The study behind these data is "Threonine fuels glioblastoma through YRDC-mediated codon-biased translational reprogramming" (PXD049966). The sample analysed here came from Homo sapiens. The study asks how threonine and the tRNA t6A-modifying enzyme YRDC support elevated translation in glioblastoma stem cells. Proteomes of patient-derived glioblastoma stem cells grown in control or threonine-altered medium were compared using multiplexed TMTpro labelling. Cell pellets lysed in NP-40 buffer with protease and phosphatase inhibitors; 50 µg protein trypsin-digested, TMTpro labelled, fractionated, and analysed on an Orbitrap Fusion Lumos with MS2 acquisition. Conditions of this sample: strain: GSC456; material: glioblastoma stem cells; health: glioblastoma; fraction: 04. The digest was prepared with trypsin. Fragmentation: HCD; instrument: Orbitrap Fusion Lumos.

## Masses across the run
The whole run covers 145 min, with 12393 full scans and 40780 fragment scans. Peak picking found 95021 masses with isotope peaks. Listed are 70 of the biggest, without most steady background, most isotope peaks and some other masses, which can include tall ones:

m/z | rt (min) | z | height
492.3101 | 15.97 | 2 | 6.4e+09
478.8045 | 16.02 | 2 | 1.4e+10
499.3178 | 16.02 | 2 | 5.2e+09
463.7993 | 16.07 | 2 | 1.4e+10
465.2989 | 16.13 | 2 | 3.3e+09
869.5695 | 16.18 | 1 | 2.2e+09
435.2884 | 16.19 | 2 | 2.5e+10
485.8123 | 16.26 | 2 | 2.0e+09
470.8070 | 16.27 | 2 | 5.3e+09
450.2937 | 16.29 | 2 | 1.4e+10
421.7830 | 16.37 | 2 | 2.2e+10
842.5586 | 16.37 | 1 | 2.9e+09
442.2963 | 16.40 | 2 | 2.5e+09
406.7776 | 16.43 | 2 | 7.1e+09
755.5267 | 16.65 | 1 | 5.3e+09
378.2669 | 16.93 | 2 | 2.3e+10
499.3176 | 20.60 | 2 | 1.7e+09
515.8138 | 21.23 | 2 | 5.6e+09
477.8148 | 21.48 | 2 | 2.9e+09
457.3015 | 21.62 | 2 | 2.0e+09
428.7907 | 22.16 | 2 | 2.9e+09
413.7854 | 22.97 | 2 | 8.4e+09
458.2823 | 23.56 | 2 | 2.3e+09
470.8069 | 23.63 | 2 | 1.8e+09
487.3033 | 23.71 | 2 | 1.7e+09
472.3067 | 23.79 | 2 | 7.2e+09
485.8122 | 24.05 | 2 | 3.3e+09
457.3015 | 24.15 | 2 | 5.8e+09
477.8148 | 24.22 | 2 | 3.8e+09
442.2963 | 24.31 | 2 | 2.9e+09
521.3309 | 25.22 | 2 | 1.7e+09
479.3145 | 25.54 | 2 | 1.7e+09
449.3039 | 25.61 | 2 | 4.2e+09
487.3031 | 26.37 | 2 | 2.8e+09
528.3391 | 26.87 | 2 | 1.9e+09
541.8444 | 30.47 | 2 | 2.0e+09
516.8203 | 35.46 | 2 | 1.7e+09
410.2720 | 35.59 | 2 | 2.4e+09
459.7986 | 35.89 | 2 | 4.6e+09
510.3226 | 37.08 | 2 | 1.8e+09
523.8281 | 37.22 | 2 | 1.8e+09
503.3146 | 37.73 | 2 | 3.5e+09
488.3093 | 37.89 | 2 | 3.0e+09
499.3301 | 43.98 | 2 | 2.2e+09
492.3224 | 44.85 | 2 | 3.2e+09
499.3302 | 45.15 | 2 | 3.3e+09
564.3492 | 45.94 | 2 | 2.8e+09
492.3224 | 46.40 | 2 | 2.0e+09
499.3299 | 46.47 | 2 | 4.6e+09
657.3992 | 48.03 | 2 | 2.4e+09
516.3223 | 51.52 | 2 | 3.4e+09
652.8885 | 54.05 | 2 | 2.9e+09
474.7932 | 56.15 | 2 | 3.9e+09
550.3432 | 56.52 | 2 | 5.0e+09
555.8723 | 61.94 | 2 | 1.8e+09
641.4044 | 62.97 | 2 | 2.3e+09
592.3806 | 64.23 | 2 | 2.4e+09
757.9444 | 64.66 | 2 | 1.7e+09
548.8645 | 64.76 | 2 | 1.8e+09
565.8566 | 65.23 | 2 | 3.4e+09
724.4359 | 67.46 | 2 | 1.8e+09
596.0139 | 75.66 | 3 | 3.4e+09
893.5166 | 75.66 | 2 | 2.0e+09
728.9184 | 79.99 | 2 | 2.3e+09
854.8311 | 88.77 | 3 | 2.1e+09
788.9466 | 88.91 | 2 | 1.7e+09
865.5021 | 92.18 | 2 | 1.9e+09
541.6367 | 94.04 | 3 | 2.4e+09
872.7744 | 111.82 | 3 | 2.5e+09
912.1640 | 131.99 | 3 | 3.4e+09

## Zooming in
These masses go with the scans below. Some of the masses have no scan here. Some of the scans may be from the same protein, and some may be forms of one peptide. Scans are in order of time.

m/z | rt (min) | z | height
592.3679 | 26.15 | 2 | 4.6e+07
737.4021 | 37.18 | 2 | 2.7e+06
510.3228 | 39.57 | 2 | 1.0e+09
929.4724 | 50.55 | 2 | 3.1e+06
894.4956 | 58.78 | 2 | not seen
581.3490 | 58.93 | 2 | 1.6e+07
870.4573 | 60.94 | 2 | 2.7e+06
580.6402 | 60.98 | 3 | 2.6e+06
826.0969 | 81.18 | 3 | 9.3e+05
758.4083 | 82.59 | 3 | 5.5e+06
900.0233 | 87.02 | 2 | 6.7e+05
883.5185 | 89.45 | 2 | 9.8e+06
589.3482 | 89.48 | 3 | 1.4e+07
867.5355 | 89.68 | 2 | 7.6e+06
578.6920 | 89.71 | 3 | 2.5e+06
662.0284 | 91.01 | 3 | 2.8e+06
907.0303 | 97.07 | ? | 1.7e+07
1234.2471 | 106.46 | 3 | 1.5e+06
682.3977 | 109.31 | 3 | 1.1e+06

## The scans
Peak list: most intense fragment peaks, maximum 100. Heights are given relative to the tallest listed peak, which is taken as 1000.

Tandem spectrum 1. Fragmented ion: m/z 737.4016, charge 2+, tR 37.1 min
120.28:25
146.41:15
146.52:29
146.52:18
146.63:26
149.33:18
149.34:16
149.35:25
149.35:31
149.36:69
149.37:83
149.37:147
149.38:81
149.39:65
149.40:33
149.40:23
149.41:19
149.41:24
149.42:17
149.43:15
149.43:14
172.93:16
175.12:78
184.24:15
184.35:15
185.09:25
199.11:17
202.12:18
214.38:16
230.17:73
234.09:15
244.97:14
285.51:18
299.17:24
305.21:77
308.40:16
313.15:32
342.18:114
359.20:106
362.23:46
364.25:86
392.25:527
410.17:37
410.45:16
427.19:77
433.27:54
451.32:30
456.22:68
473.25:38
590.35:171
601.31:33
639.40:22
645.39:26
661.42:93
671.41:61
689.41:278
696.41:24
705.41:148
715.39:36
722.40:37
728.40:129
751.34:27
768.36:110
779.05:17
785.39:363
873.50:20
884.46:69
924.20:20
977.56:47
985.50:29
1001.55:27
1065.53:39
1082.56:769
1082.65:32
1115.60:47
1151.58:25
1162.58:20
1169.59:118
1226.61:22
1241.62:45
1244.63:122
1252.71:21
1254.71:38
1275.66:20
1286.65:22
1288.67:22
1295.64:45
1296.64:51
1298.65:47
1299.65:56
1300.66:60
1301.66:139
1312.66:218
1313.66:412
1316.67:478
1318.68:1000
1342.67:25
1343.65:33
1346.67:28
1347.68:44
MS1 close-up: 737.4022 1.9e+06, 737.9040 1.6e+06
Annotated peaks: 175.12 [y1]; 359.20 [y3]; 473.25 [y4]; 601.31 [y5]; 785.39 [y7]; 884.46 [y8]; 985.50 [y9]; 1082.56 [y10]; 392.25 [b1]; 590.35 [b3]; 689.41 [b4]; 873.50 [b6]; 1001.55 [b7]; 1115.60 [b8]; 342.18 [y3-NH3]; 456.22 [y4-NH3]; 768.36 [y7-NH3]; 1065.53 [y10-NH3]; 671.41 [b4-H2O]; 364.25 [a1]; 661.42 [a4]; 728.40 [precursor-H2O 2+]; 313.15 [int. PSQ]; 427.19 [int. PSQN]; 305.21 [whole tag]
First choice: [+304.2071]-SPTVPSQNPSR
Estimated confidence: very strong, 99%

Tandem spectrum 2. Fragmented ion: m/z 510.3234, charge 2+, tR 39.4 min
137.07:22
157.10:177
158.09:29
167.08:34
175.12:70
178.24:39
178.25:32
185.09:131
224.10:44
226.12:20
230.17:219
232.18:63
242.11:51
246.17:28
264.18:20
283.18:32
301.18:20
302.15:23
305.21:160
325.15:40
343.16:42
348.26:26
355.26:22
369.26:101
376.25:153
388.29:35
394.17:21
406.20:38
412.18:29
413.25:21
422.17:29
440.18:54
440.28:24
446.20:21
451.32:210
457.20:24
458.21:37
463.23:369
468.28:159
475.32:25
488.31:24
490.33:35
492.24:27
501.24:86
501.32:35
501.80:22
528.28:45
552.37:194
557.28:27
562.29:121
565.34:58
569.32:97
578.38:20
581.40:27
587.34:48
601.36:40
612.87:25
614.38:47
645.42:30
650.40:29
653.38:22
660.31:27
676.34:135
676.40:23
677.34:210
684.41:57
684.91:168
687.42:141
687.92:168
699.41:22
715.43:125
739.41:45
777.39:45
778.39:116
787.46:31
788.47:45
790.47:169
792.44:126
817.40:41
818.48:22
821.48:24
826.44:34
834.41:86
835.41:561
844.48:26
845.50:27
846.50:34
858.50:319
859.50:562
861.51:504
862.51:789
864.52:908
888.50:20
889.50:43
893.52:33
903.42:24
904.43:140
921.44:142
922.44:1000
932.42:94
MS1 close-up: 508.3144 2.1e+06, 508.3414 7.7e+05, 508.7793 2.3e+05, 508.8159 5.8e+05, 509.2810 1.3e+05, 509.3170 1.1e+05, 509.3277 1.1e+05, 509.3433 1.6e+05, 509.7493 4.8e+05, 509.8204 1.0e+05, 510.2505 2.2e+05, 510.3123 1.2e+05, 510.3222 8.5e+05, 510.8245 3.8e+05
Annotated peaks: no ion series assigned
First choice: unknown

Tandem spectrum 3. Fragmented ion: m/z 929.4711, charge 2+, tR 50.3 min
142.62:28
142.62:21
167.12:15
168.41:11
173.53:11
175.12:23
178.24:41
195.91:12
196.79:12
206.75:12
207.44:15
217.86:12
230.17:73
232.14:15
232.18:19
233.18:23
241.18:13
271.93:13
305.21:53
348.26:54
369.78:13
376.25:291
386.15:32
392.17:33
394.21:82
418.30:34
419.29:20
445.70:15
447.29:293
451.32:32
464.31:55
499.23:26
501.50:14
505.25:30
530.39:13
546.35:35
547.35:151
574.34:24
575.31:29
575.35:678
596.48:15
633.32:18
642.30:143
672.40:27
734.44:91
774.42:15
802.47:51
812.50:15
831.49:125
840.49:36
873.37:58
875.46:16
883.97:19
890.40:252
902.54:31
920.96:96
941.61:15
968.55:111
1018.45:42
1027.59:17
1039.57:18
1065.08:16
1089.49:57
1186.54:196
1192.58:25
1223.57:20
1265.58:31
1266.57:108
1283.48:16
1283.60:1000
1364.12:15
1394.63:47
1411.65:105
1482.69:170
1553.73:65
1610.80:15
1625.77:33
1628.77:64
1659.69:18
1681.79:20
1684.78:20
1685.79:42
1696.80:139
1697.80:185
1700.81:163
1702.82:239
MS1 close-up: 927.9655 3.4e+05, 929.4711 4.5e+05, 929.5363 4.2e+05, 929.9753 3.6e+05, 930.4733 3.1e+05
Annotated peaks: 175.12 [y1]; 232.14 [y2]; 392.17 [y3]; 505.25 [y4]; 633.32 [y5]; 890.40 [y7]; 445.70 [y7 2+]; 1018.45 [y8]; 1089.49 [y9]; 1186.54 [y10]; 1283.60 [y11]; 642.30 [y11 2+]; 1411.65 [y12]; 1482.69 [y13]; 376.25 [b1]; 447.29 [b2]; 575.35 [b3]; 672.40 [b4]; 840.49 [b6]; 968.55 [b7]; 873.37 [y7-NH3]; 1266.57 [y11-NH3]; 1394.63 [y12-NH3]; 348.26 [a1]; 419.29 [a2]; 547.35 [a3]; 812.50 [a6]; 920.96 [precursor-NH3 2+]; 386.15 [int. QPC[+57.0215]]; 394.21 [int. AQPP]; 499.23 [int. PC[+57.0215]QL]; 305.21 [whole tag]
First choice: [+304.2071]-AAQPPAQPC[+57.0215]QLC[+57.0215]GR
Estimated confidence: very strong, 99%

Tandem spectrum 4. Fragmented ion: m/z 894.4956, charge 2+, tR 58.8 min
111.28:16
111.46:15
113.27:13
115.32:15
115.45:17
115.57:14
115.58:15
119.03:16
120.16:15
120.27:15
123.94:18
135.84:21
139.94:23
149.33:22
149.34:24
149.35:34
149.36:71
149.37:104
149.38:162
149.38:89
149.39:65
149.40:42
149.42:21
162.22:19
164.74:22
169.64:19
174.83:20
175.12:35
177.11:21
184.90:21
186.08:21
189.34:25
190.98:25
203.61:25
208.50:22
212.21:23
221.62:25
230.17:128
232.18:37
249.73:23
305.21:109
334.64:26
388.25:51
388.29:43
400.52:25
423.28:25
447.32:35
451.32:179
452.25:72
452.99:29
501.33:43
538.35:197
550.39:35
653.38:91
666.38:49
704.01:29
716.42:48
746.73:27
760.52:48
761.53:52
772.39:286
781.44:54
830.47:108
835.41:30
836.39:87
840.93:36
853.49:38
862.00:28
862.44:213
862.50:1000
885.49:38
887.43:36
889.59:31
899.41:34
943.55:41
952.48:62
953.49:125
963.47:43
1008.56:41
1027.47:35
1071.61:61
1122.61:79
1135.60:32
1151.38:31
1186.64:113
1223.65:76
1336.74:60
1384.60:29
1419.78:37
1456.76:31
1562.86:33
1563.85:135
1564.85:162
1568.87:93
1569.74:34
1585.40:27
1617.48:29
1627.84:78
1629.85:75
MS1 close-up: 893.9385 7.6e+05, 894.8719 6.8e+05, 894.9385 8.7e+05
Annotated peaks: 451.32 [y1]; 538.35 [y2]; 653.38 [y3]; 781.44 [y4]; 1008.56 [y6]; 1122.61 [y8]; 1223.65 [y9]; 1336.74 [y10]; 452.25 [b1]; 666.38 [b3]; 1135.60 [b8]; 501.33 [b2-CH4SO]; 716.42 [b5-CH4SO]; 830.47 [b6-CH4SO]; 943.55 [b7-CH4SO]; 1071.61 [b8-CH4SO]; 1186.64 [b9-CH4SO]; 862.50 [precursor-CH4SO 2+]; 885.49 [precursor-H2O 2+]; 305.21 [whole tag]
First choice: [+304.2071]-M[+15.9949]ITGGNLQDSK[+304.2071]
Estimated confidence: very strong, 99%

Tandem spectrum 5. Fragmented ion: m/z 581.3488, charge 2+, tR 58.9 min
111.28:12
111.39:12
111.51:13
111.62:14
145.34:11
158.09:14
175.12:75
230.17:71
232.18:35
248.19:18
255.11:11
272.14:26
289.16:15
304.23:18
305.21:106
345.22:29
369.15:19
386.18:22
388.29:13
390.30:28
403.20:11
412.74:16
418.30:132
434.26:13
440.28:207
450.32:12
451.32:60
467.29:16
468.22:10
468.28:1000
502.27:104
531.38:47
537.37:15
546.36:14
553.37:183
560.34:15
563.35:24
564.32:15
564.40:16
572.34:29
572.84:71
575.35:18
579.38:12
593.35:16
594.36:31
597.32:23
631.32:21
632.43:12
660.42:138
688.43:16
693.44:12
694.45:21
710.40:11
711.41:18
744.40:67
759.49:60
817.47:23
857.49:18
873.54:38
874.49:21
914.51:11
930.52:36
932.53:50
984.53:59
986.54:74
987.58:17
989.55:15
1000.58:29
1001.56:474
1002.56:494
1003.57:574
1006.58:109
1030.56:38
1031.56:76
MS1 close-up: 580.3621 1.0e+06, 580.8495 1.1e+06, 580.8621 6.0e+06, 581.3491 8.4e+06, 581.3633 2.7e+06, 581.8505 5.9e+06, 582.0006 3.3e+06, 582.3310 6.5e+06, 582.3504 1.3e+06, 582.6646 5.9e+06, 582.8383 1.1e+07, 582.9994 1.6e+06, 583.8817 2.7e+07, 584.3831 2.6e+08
Annotated peaks: 175.12 [y1]; 289.16 [y2]; 403.20 [y3]; 502.27 [y4]; 631.32 [y5]; 744.40 [y6]; 418.30 [b1]; 531.38 [b2]; 660.42 [b3]; 759.49 [b4]; 873.54 [b5]; 987.58 [b6]; 158.09 [y1-NH3]; 272.14 [y2-NH3]; 386.18 [y3-NH3]; 390.30 [a1]; 632.43 [a3]; 572.34 [precursor-H2O 2+]; 572.84 [precursor-NH3 2+]; 305.21 [whole tag]
First choice: [+304.2071]-LLEVNNR
Estimated confidence: very strong, 99%

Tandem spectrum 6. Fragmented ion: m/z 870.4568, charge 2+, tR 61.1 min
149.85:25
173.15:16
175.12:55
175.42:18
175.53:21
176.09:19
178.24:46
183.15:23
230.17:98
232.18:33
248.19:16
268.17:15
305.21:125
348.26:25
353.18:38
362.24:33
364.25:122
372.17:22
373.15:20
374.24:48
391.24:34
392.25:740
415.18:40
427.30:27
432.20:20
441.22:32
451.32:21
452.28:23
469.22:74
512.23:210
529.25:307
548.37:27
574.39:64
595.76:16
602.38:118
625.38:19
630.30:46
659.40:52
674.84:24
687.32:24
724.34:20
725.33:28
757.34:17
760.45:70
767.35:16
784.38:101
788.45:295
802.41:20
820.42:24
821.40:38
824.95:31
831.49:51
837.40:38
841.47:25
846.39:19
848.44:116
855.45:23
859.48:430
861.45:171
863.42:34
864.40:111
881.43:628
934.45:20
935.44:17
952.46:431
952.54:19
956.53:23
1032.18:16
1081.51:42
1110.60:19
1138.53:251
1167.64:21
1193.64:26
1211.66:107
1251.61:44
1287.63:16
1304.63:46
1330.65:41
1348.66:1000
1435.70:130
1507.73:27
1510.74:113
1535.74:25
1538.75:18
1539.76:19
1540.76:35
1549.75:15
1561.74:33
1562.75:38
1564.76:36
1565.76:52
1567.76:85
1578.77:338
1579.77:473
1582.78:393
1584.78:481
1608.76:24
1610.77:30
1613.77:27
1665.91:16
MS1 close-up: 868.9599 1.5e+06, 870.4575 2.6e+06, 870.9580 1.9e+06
Annotated peaks: 175.12 [y1]; 432.20 [y3]; 529.25 [y4]; 630.30 [y5]; 687.32 [y6]; 784.38 [y7]; 881.43 [y8]; 441.22 [y8 2+]; 952.46 [y9]; 1081.51 [y10]; 1138.53 [y11]; 1251.61 [y12]; 1348.66 [y13]; 674.84 [y13 2+]; 392.25 [b1]; 602.38 [b3]; 659.40 [b4]; 788.45 [b5]; 859.48 [b6]; 956.53 [b7]; 1110.60 [b9]; 1211.66 [b10]; 415.18 [y3-NH3]; 512.23 [y4-NH3]; 767.35 [y7-NH3]; 863.42 [y8-H2O]; 864.40 [y8-NH3]; 934.45 [y9-H2O]; 935.44 [y9-NH3]; 1330.65 [y13-H2O]; 841.47 [b6-H2O]; 1193.64 [b10-H2O]; 364.25 [a1]; 574.39 [a3]; 760.45 [a5]; 831.49 [a6]; 861.45 [precursor-H2O 2+]; 268.17 [int. PLG]; 353.18 [int. PPGT]; 305.21 [whole tag]
First choice: [+304.2071]-SPLGEAPPGTPPC[+57.0215]R
Estimated confidence: very strong, 99%

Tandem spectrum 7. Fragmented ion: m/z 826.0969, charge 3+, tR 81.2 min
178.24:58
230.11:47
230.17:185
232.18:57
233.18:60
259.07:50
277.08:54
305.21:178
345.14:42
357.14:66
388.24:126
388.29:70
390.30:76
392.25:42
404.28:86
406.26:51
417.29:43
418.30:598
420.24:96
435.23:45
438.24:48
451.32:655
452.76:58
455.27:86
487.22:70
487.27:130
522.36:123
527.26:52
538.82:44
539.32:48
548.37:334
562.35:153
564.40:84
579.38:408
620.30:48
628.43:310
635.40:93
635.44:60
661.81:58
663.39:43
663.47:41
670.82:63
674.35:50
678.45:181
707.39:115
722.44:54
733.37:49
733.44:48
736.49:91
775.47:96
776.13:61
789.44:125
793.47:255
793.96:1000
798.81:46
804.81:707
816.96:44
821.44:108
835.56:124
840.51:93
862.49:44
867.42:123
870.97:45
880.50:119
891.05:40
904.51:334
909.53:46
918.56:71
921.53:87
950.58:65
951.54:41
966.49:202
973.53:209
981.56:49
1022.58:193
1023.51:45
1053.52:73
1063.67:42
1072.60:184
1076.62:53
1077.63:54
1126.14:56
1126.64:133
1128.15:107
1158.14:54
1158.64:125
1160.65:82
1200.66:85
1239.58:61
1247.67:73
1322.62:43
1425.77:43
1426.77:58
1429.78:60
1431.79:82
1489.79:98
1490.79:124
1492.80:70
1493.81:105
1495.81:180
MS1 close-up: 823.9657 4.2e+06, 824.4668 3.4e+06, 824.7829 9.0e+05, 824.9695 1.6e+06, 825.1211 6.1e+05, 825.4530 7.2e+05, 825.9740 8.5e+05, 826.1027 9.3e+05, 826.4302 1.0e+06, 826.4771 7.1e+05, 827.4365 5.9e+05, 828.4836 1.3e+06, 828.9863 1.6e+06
Annotated peaks: 451.32 [y1]; 548.37 [y2]; 635.40 [y3]; 722.44 [y4]; 880.50 [y6]; 951.54 [y7]; 1022.58 [y8]; 420.24 [b1]; 707.39 [b4]; 867.42 [b5]; 966.49 [b6]; 1053.52 [b7]; 1239.58 [b9]; 862.49 [y6-H2O]; 1322.62 [b10-H2O]; 392.25 [a1]; 305.21 [whole tag]
First choice: [+304.2071]-DSSLC[+57.0215]VSGETLAAGTSSPK[+304.2071] isolated at M+1
Estimated confidence: strong, 90%

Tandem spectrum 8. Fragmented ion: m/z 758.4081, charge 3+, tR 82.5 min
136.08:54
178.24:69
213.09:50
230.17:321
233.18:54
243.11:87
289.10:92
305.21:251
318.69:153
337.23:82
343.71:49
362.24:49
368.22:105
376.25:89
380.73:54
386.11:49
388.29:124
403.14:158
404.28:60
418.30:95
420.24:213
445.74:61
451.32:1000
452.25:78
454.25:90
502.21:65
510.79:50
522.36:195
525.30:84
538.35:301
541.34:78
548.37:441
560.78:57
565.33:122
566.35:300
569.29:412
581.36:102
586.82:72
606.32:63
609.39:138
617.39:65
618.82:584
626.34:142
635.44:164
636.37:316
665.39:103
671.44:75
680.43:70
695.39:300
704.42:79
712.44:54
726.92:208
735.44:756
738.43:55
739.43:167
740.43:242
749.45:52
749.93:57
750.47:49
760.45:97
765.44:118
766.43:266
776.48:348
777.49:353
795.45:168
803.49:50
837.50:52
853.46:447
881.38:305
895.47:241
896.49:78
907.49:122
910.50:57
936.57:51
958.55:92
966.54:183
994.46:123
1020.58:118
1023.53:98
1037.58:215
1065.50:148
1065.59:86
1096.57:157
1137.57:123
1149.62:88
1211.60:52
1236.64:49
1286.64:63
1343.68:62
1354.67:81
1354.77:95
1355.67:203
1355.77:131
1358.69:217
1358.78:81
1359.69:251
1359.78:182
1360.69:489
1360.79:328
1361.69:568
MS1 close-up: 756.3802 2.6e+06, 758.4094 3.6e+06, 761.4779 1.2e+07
Annotated peaks: 451.32 [y1]; 566.35 [y2]; 695.39 [y3]; 766.43 [y4]; 853.46 [y5]; 966.54 [y6]; 1037.58 [y7]; 452.25 [b1]; 565.33 [b2]; 636.37 [b3]; 735.44 [b4]; 895.47 [b5]; 1023.53 [b6]; 1137.57 [b7]; 1236.64 [b8]; 671.44 [b4-CH4SO]; 403.14 [int. C[+57.0215]QN]; 502.21 [int. VC[+57.0215]QN]; 305.21 [whole tag]
First choice: [+304.2071]-M[+15.9949]IAVC[+57.0215]QNVALSAEDK[+304.2071]
Estimated confidence: very strong, 99%

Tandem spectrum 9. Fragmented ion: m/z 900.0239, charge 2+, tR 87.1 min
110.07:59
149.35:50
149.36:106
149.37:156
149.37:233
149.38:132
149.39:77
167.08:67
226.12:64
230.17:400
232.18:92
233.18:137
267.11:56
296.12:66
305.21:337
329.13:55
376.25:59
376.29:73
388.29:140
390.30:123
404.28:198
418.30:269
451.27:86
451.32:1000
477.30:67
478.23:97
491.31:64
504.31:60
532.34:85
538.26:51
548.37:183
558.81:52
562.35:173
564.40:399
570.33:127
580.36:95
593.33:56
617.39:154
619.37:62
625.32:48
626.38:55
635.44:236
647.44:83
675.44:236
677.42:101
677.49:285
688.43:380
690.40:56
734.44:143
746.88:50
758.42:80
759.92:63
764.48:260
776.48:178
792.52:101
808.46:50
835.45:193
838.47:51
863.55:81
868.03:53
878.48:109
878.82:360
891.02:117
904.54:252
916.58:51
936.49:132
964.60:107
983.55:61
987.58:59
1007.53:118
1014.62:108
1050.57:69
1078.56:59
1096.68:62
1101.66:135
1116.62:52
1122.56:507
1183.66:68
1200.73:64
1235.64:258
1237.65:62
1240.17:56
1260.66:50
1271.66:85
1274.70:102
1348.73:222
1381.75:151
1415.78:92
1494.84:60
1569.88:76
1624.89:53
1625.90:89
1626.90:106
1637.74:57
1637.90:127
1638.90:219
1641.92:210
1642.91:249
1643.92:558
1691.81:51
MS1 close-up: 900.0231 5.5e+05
Annotated peaks: 451.32 [y1]; 564.40 [y2]; 677.49 [y3]; 792.52 [y4]; 863.55 [y5]; 964.60 [y6]; 1381.75 [y10]; 418.30 [b1]; 532.34 [b2]; 619.37 [b3]; 835.45 [b5]; 936.49 [b6]; 1007.53 [b7]; 1122.56 [b8]; 1235.64 [b9]; 1348.73 [b10]; 390.30 [a1]; 891.02 [precursor-H2O 2+]; 305.21 [whole tag]
First choice: [+304.2071]-LNSSETADLLK[+304.2071]
Estimated confidence: very strong, 99%
Looks chimeric with: [+304.2071]-VSALTQM[+15.9949]ESAC[+57.0215]VSIHEALK[+304.2071] (3+, m/z 900.15): 491.31 [b2]; 562.35 [b3]; 635.44 [y3]; 675.44 [b4]; 764.48 [y4]; 776.48 [b5]; 904.54 [b6]; 1014.62 [y6]; 1101.66 [y7]; 1200.73 [y8]

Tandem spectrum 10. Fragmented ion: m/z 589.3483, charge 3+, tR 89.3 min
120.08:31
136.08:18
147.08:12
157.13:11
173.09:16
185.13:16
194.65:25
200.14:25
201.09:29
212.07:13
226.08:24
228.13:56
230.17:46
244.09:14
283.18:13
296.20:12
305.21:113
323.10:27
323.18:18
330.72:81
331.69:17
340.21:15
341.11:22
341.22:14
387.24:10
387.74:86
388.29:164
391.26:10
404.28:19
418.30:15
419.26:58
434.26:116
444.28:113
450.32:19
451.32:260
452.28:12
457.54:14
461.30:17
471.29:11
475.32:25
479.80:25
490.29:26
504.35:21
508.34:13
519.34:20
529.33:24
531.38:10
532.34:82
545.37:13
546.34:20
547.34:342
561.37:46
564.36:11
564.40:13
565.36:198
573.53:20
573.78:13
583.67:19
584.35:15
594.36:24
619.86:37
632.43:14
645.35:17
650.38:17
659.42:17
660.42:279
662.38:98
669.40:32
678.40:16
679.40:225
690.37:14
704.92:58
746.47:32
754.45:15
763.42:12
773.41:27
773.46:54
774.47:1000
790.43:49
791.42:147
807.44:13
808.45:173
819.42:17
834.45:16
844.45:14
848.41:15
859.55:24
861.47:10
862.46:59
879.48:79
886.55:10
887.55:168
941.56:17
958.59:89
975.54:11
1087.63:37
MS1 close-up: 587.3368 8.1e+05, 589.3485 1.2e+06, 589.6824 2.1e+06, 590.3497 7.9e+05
Annotated peaks: 451.32 [y1]; 565.36 [y2]; 283.18 [y2 2+]; 679.40 [y3]; 340.21 [y3 2+]; 808.45 [y4]; 879.48 [y5]; 434.26 [b1]; 547.34 [b2]; 660.42 [b3]; 774.47 [b4]; 887.55 [b5]; 958.59 [b6]; 1087.63 [b7]; 662.38 [y3-NH3]; 331.69 [y3-NH3 2+]; 790.43 [y4-H2O]; 791.42 [y4-NH3]; 861.47 [y5-H2O]; 862.46 [y5-NH3]; 975.54 [y6-NH3]; 529.33 [b2-H2O]; 941.56 [b6-NH3]; 519.34 [a2]; 632.43 [a3]; 746.47 [a4]; 859.55 [a5]; 583.67 [precursor-NH3 3+]; 157.13 [int. LA-CO]; 173.09 [int. AE-CO]; 185.13 [int. LA]; 200.14 [int. LN-CO]; 201.09 [int. AE]; 226.08 [int. EN-H2O]; 228.13 [int. LN]; 244.09 [int. EN]; 341.22 [int. LLN]; 305.21 [whole tag]
First choice: [+304.2071]-ELLNLAENNK[+304.2071]
Estimated confidence: very strong, 99%

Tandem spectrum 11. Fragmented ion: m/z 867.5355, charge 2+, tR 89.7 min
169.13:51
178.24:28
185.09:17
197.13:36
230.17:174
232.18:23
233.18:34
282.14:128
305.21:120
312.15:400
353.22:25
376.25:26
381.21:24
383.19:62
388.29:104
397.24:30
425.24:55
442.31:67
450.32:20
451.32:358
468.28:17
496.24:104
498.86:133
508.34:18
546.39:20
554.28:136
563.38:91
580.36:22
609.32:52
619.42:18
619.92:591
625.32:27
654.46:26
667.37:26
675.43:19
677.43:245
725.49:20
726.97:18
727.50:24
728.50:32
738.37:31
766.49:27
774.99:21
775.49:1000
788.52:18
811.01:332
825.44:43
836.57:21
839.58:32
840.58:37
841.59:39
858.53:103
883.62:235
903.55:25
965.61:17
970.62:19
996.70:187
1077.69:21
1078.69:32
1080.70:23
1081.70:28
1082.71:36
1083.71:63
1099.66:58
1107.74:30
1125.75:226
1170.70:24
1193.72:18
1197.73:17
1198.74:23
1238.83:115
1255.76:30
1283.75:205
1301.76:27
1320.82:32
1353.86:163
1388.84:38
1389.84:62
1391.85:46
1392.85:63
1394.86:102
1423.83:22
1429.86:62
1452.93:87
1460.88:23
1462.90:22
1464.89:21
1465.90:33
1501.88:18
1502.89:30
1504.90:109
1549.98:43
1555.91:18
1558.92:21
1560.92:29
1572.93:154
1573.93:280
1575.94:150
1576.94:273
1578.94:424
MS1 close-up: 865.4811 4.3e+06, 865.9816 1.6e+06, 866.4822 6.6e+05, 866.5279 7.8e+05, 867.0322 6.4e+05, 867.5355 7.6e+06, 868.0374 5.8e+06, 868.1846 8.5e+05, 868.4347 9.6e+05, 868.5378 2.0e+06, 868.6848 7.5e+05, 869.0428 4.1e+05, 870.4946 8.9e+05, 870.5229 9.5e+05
Annotated peaks: 451.32 [y1]; 883.62 [y2]; 996.70 [y3]; 1125.75 [y4]; 1238.83 [y5]; 619.92 [y5 2+]; 1353.86 [y6]; 677.43 [y6 2+]; 1452.93 [y7]; 726.97 [y7 2+]; 1549.98 [y8]; 775.49 [y8 2+]; 811.01 [y9 2+]; 185.09 [b2]; 282.14 [b3]; 381.21 [b4]; 496.24 [b5]; 609.32 [b6]; 738.37 [b7]; 1283.75 [b9]; 1107.74 [y4-H2O]; 766.49 [y8-H2O 2+]; 353.22 [a4]; 1255.76 [a9]; 858.53 [precursor-H2O 2+]; 169.13 [int. PV-CO]; 197.13 [int. PV]; 312.15 [int. PVD]; 383.19 [int. APVD]; 425.24 [int. PVDL]; 546.39 [int. LK[+304.2071]]; 554.28 [int. PVDLE]; 667.37 [int. PVDLEL]; 675.43 [int. ELK[+304.2071]]; 788.52 [int. LELK[+304.2071]]; 305.21 [whole tag]
First choice: [+42.0106]-AAPVDLELK[+304.2071]K[+304.2071]
Estimated confidence: very strong, 99%

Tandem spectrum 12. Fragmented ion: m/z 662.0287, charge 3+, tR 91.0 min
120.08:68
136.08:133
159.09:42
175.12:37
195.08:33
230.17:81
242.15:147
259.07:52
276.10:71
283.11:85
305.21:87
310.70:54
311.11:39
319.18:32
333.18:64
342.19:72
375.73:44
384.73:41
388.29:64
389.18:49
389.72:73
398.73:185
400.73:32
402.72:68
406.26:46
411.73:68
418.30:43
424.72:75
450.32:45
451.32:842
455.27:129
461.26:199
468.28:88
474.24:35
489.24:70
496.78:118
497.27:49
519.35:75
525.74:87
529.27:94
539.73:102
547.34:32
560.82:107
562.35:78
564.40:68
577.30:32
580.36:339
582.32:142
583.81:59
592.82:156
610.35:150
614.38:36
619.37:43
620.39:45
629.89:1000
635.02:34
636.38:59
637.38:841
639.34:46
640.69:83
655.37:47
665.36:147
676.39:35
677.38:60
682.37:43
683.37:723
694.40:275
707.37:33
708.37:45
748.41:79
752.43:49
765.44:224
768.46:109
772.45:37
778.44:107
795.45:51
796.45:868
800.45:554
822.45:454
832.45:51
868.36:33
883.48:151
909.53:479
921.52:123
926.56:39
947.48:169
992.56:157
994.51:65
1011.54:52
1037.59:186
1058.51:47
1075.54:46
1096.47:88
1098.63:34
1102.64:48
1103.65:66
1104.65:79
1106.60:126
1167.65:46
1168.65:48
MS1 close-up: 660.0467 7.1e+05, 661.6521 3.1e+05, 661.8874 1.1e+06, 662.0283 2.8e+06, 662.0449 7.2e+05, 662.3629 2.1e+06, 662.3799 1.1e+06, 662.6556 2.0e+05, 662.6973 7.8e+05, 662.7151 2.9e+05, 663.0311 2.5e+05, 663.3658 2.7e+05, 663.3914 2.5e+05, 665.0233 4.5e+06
Annotated peaks: 451.32 [y1]; 580.36 [y2]; 637.38 [y3]; 800.45 [y4]; 400.73 [y4 2+]; 947.48 [y5]; 474.24 [y5 2+]; 1075.54 [y6]; 468.28 [b1]; 582.32 [b2]; 683.37 [b3]; 796.45 [b4]; 909.53 [b5]; 1037.59 [b6]; 562.35 [y2-H2O]; 619.37 [y3-H2O]; 883.48 [y5-CH4SO]; 1011.54 [y6-CH4SO]; 1058.51 [y6-NH3]; 529.27 [y6-H2O 2+]; 665.36 [b3-H2O]; 778.44 [b4-H2O]; 655.37 [a3]; 768.46 [a4]; 640.69 [precursor-CH4SO 3+]; 242.15 [int. LQ]; 276.10 [int. QM[+15.9949]]; 283.11 [int. M[+15.9949]Y-CO]; 311.11 [int. M[+15.9949]Y]; 389.18 [int. LQM[+15.9949]]; 136.08 [immonium Y]; 305.21 [whole tag]
First choice: [+304.2071]-YNTILQM[+15.9949]YGEK[+304.2071]
Estimated confidence: very strong, 99%

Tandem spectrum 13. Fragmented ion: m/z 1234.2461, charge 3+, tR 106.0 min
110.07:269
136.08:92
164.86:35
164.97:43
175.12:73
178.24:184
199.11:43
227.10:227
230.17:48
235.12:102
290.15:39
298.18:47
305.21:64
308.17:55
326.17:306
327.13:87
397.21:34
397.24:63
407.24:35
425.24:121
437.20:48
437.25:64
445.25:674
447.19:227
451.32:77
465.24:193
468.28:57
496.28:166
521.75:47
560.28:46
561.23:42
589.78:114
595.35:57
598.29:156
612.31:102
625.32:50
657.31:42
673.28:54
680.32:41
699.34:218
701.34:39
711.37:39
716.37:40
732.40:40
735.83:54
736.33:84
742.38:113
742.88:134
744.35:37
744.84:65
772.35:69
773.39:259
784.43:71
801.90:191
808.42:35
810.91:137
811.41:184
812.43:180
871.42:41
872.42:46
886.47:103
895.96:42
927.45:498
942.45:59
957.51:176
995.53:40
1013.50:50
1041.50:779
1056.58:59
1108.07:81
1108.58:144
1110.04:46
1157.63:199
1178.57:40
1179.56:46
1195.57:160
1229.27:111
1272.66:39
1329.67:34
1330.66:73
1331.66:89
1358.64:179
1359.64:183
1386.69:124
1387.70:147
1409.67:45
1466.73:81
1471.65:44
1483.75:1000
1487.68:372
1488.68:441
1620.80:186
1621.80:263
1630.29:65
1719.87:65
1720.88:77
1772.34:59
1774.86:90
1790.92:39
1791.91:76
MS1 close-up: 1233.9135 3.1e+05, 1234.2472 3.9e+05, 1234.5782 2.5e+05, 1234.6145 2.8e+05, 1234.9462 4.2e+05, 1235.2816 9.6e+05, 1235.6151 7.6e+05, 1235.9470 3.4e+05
Annotated peaks: no ion series assigned
First choice: unknown

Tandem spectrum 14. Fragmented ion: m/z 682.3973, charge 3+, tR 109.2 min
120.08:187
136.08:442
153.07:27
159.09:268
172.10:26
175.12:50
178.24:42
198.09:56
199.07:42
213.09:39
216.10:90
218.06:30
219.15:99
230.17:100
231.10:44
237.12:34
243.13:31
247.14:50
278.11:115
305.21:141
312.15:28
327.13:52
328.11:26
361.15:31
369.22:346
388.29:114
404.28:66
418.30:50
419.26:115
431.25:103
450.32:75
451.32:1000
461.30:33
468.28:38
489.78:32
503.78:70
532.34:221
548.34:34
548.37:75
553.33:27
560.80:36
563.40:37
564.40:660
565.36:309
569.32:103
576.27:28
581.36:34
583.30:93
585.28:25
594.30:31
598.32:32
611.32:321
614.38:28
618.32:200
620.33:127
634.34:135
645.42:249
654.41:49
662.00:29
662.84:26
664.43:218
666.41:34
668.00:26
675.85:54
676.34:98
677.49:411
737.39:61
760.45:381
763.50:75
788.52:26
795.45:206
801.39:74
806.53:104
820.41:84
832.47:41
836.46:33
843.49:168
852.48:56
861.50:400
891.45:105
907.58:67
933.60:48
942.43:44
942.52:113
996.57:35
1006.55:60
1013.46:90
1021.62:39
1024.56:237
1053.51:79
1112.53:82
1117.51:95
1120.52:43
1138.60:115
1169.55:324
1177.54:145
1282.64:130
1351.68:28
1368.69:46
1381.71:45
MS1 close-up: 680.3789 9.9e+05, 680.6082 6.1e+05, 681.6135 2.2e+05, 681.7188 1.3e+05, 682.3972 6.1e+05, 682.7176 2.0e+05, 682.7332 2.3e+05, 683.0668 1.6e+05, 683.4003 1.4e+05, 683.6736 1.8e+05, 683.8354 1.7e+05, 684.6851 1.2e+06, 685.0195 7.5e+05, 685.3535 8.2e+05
Annotated peaks: 451.32 [y1]; 564.40 [y2]; 677.49 [y3]; 806.53 [y4]; 907.58 [y5]; 1021.62 [y6]; 419.26 [b1]; 532.34 [b2]; 645.42 [b3]; 760.45 [b4]; 861.50 [b5]; 1024.56 [b6]; 1138.60 [b7]; 1368.69 [b9]; 788.52 [y4-H2O]; 843.49 [b5-H2O]; 1006.55 [b6-H2O]; 996.57 [a6]; 198.09 [int. NT-H2O]; 213.09 [int. TE-H2O]; 216.10 [int. NT]; 231.10 [int. TE]; 243.13 [int. EL]; 278.11 [int. YN]; 136.08 [immonium Y]; 305.21 [whole tag]
First choice: [+304.2071]-NLLDTYNTELLK[+304.2071]
Estimated confidence: very strong, 99%

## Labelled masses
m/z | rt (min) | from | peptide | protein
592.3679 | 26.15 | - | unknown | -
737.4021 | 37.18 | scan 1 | [+304.2071]-SPTVPSQNPSR | KMT2A
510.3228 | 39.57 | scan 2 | unknown | -
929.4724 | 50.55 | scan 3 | [+304.2071]-AAQPPAQPC[+57.0215]QLC[+57.0215]GR | ZNF428
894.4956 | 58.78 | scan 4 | [+304.2071]-M[+15.9949]ITGGNLQDSK[+304.2071] | TATDN1
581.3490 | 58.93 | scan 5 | [+304.2071]-LLEVNNR | ARPC2
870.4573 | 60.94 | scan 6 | [+304.2071]-SPLGEAPPGTPPC[+57.0215]R | ZNF428
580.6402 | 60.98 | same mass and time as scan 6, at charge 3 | [+304.2071]-SPLGEAPPGTPPC[+57.0215]R | ZNF428
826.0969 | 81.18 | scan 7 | [+304.2071]-DSSLC[+57.0215]VSGETLAAGTSSPK[+304.2071] isolated at M+1 | TMF1
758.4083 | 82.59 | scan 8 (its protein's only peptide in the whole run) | [+304.2071]-M[+15.9949]IAVC[+57.0215]QNVALSAEDK[+304.2071] | MRPL10 (rests on one peptide)
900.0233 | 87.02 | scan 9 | [+304.2071]-LNSSETADLLK[+304.2071] | TMF1
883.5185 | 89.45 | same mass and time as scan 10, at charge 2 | [+304.2071]-ELLNLAENNK[+304.2071] | TATDN1
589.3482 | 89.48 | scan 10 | [+304.2071]-ELLNLAENNK[+304.2071] | TATDN1
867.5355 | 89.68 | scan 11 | [+42.0106]-AAPVDLELK[+304.2071]K[+304.2071] | PFDN1
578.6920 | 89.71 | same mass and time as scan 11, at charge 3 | [+42.0106]-AAPVDLELK[+304.2071]K[+304.2071] | PFDN1
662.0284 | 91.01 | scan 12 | [+304.2071]-YNTILQM[+15.9949]YGEK[+304.2071] | TMF1
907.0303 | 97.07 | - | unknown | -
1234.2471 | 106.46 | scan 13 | unknown | -
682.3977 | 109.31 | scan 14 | [+304.2071]-NLLDTYNTELLK[+304.2071] | KMT2A

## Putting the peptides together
- Scans 1 and 14: 2 peptides of Histone-lysine N-methyltransferase 2A (KMT2A, Q03164). These scans cover residues 2819-2830 and 2938-2948 of its 3969 residues.
- Scans 3 and 6: 2 peptides of Zinc finger protein 428 (ZNF428, Q96B54). These scans cover residues 85-112 of its 188 residues.
- Scans 4 and 10: 2 peptides of Deoxyribonuclease TATDN1 (TATDN1, Q6P1N9). These scans cover residues 48-58 and 95-104 of its 297 residues.
- Scans 7, 9 and 12: 3 peptides of TATA element modulatory factor (TMF1, P82094). These scans cover residues 154-172, 539-549 and 1052-1062 of its 1093 residues.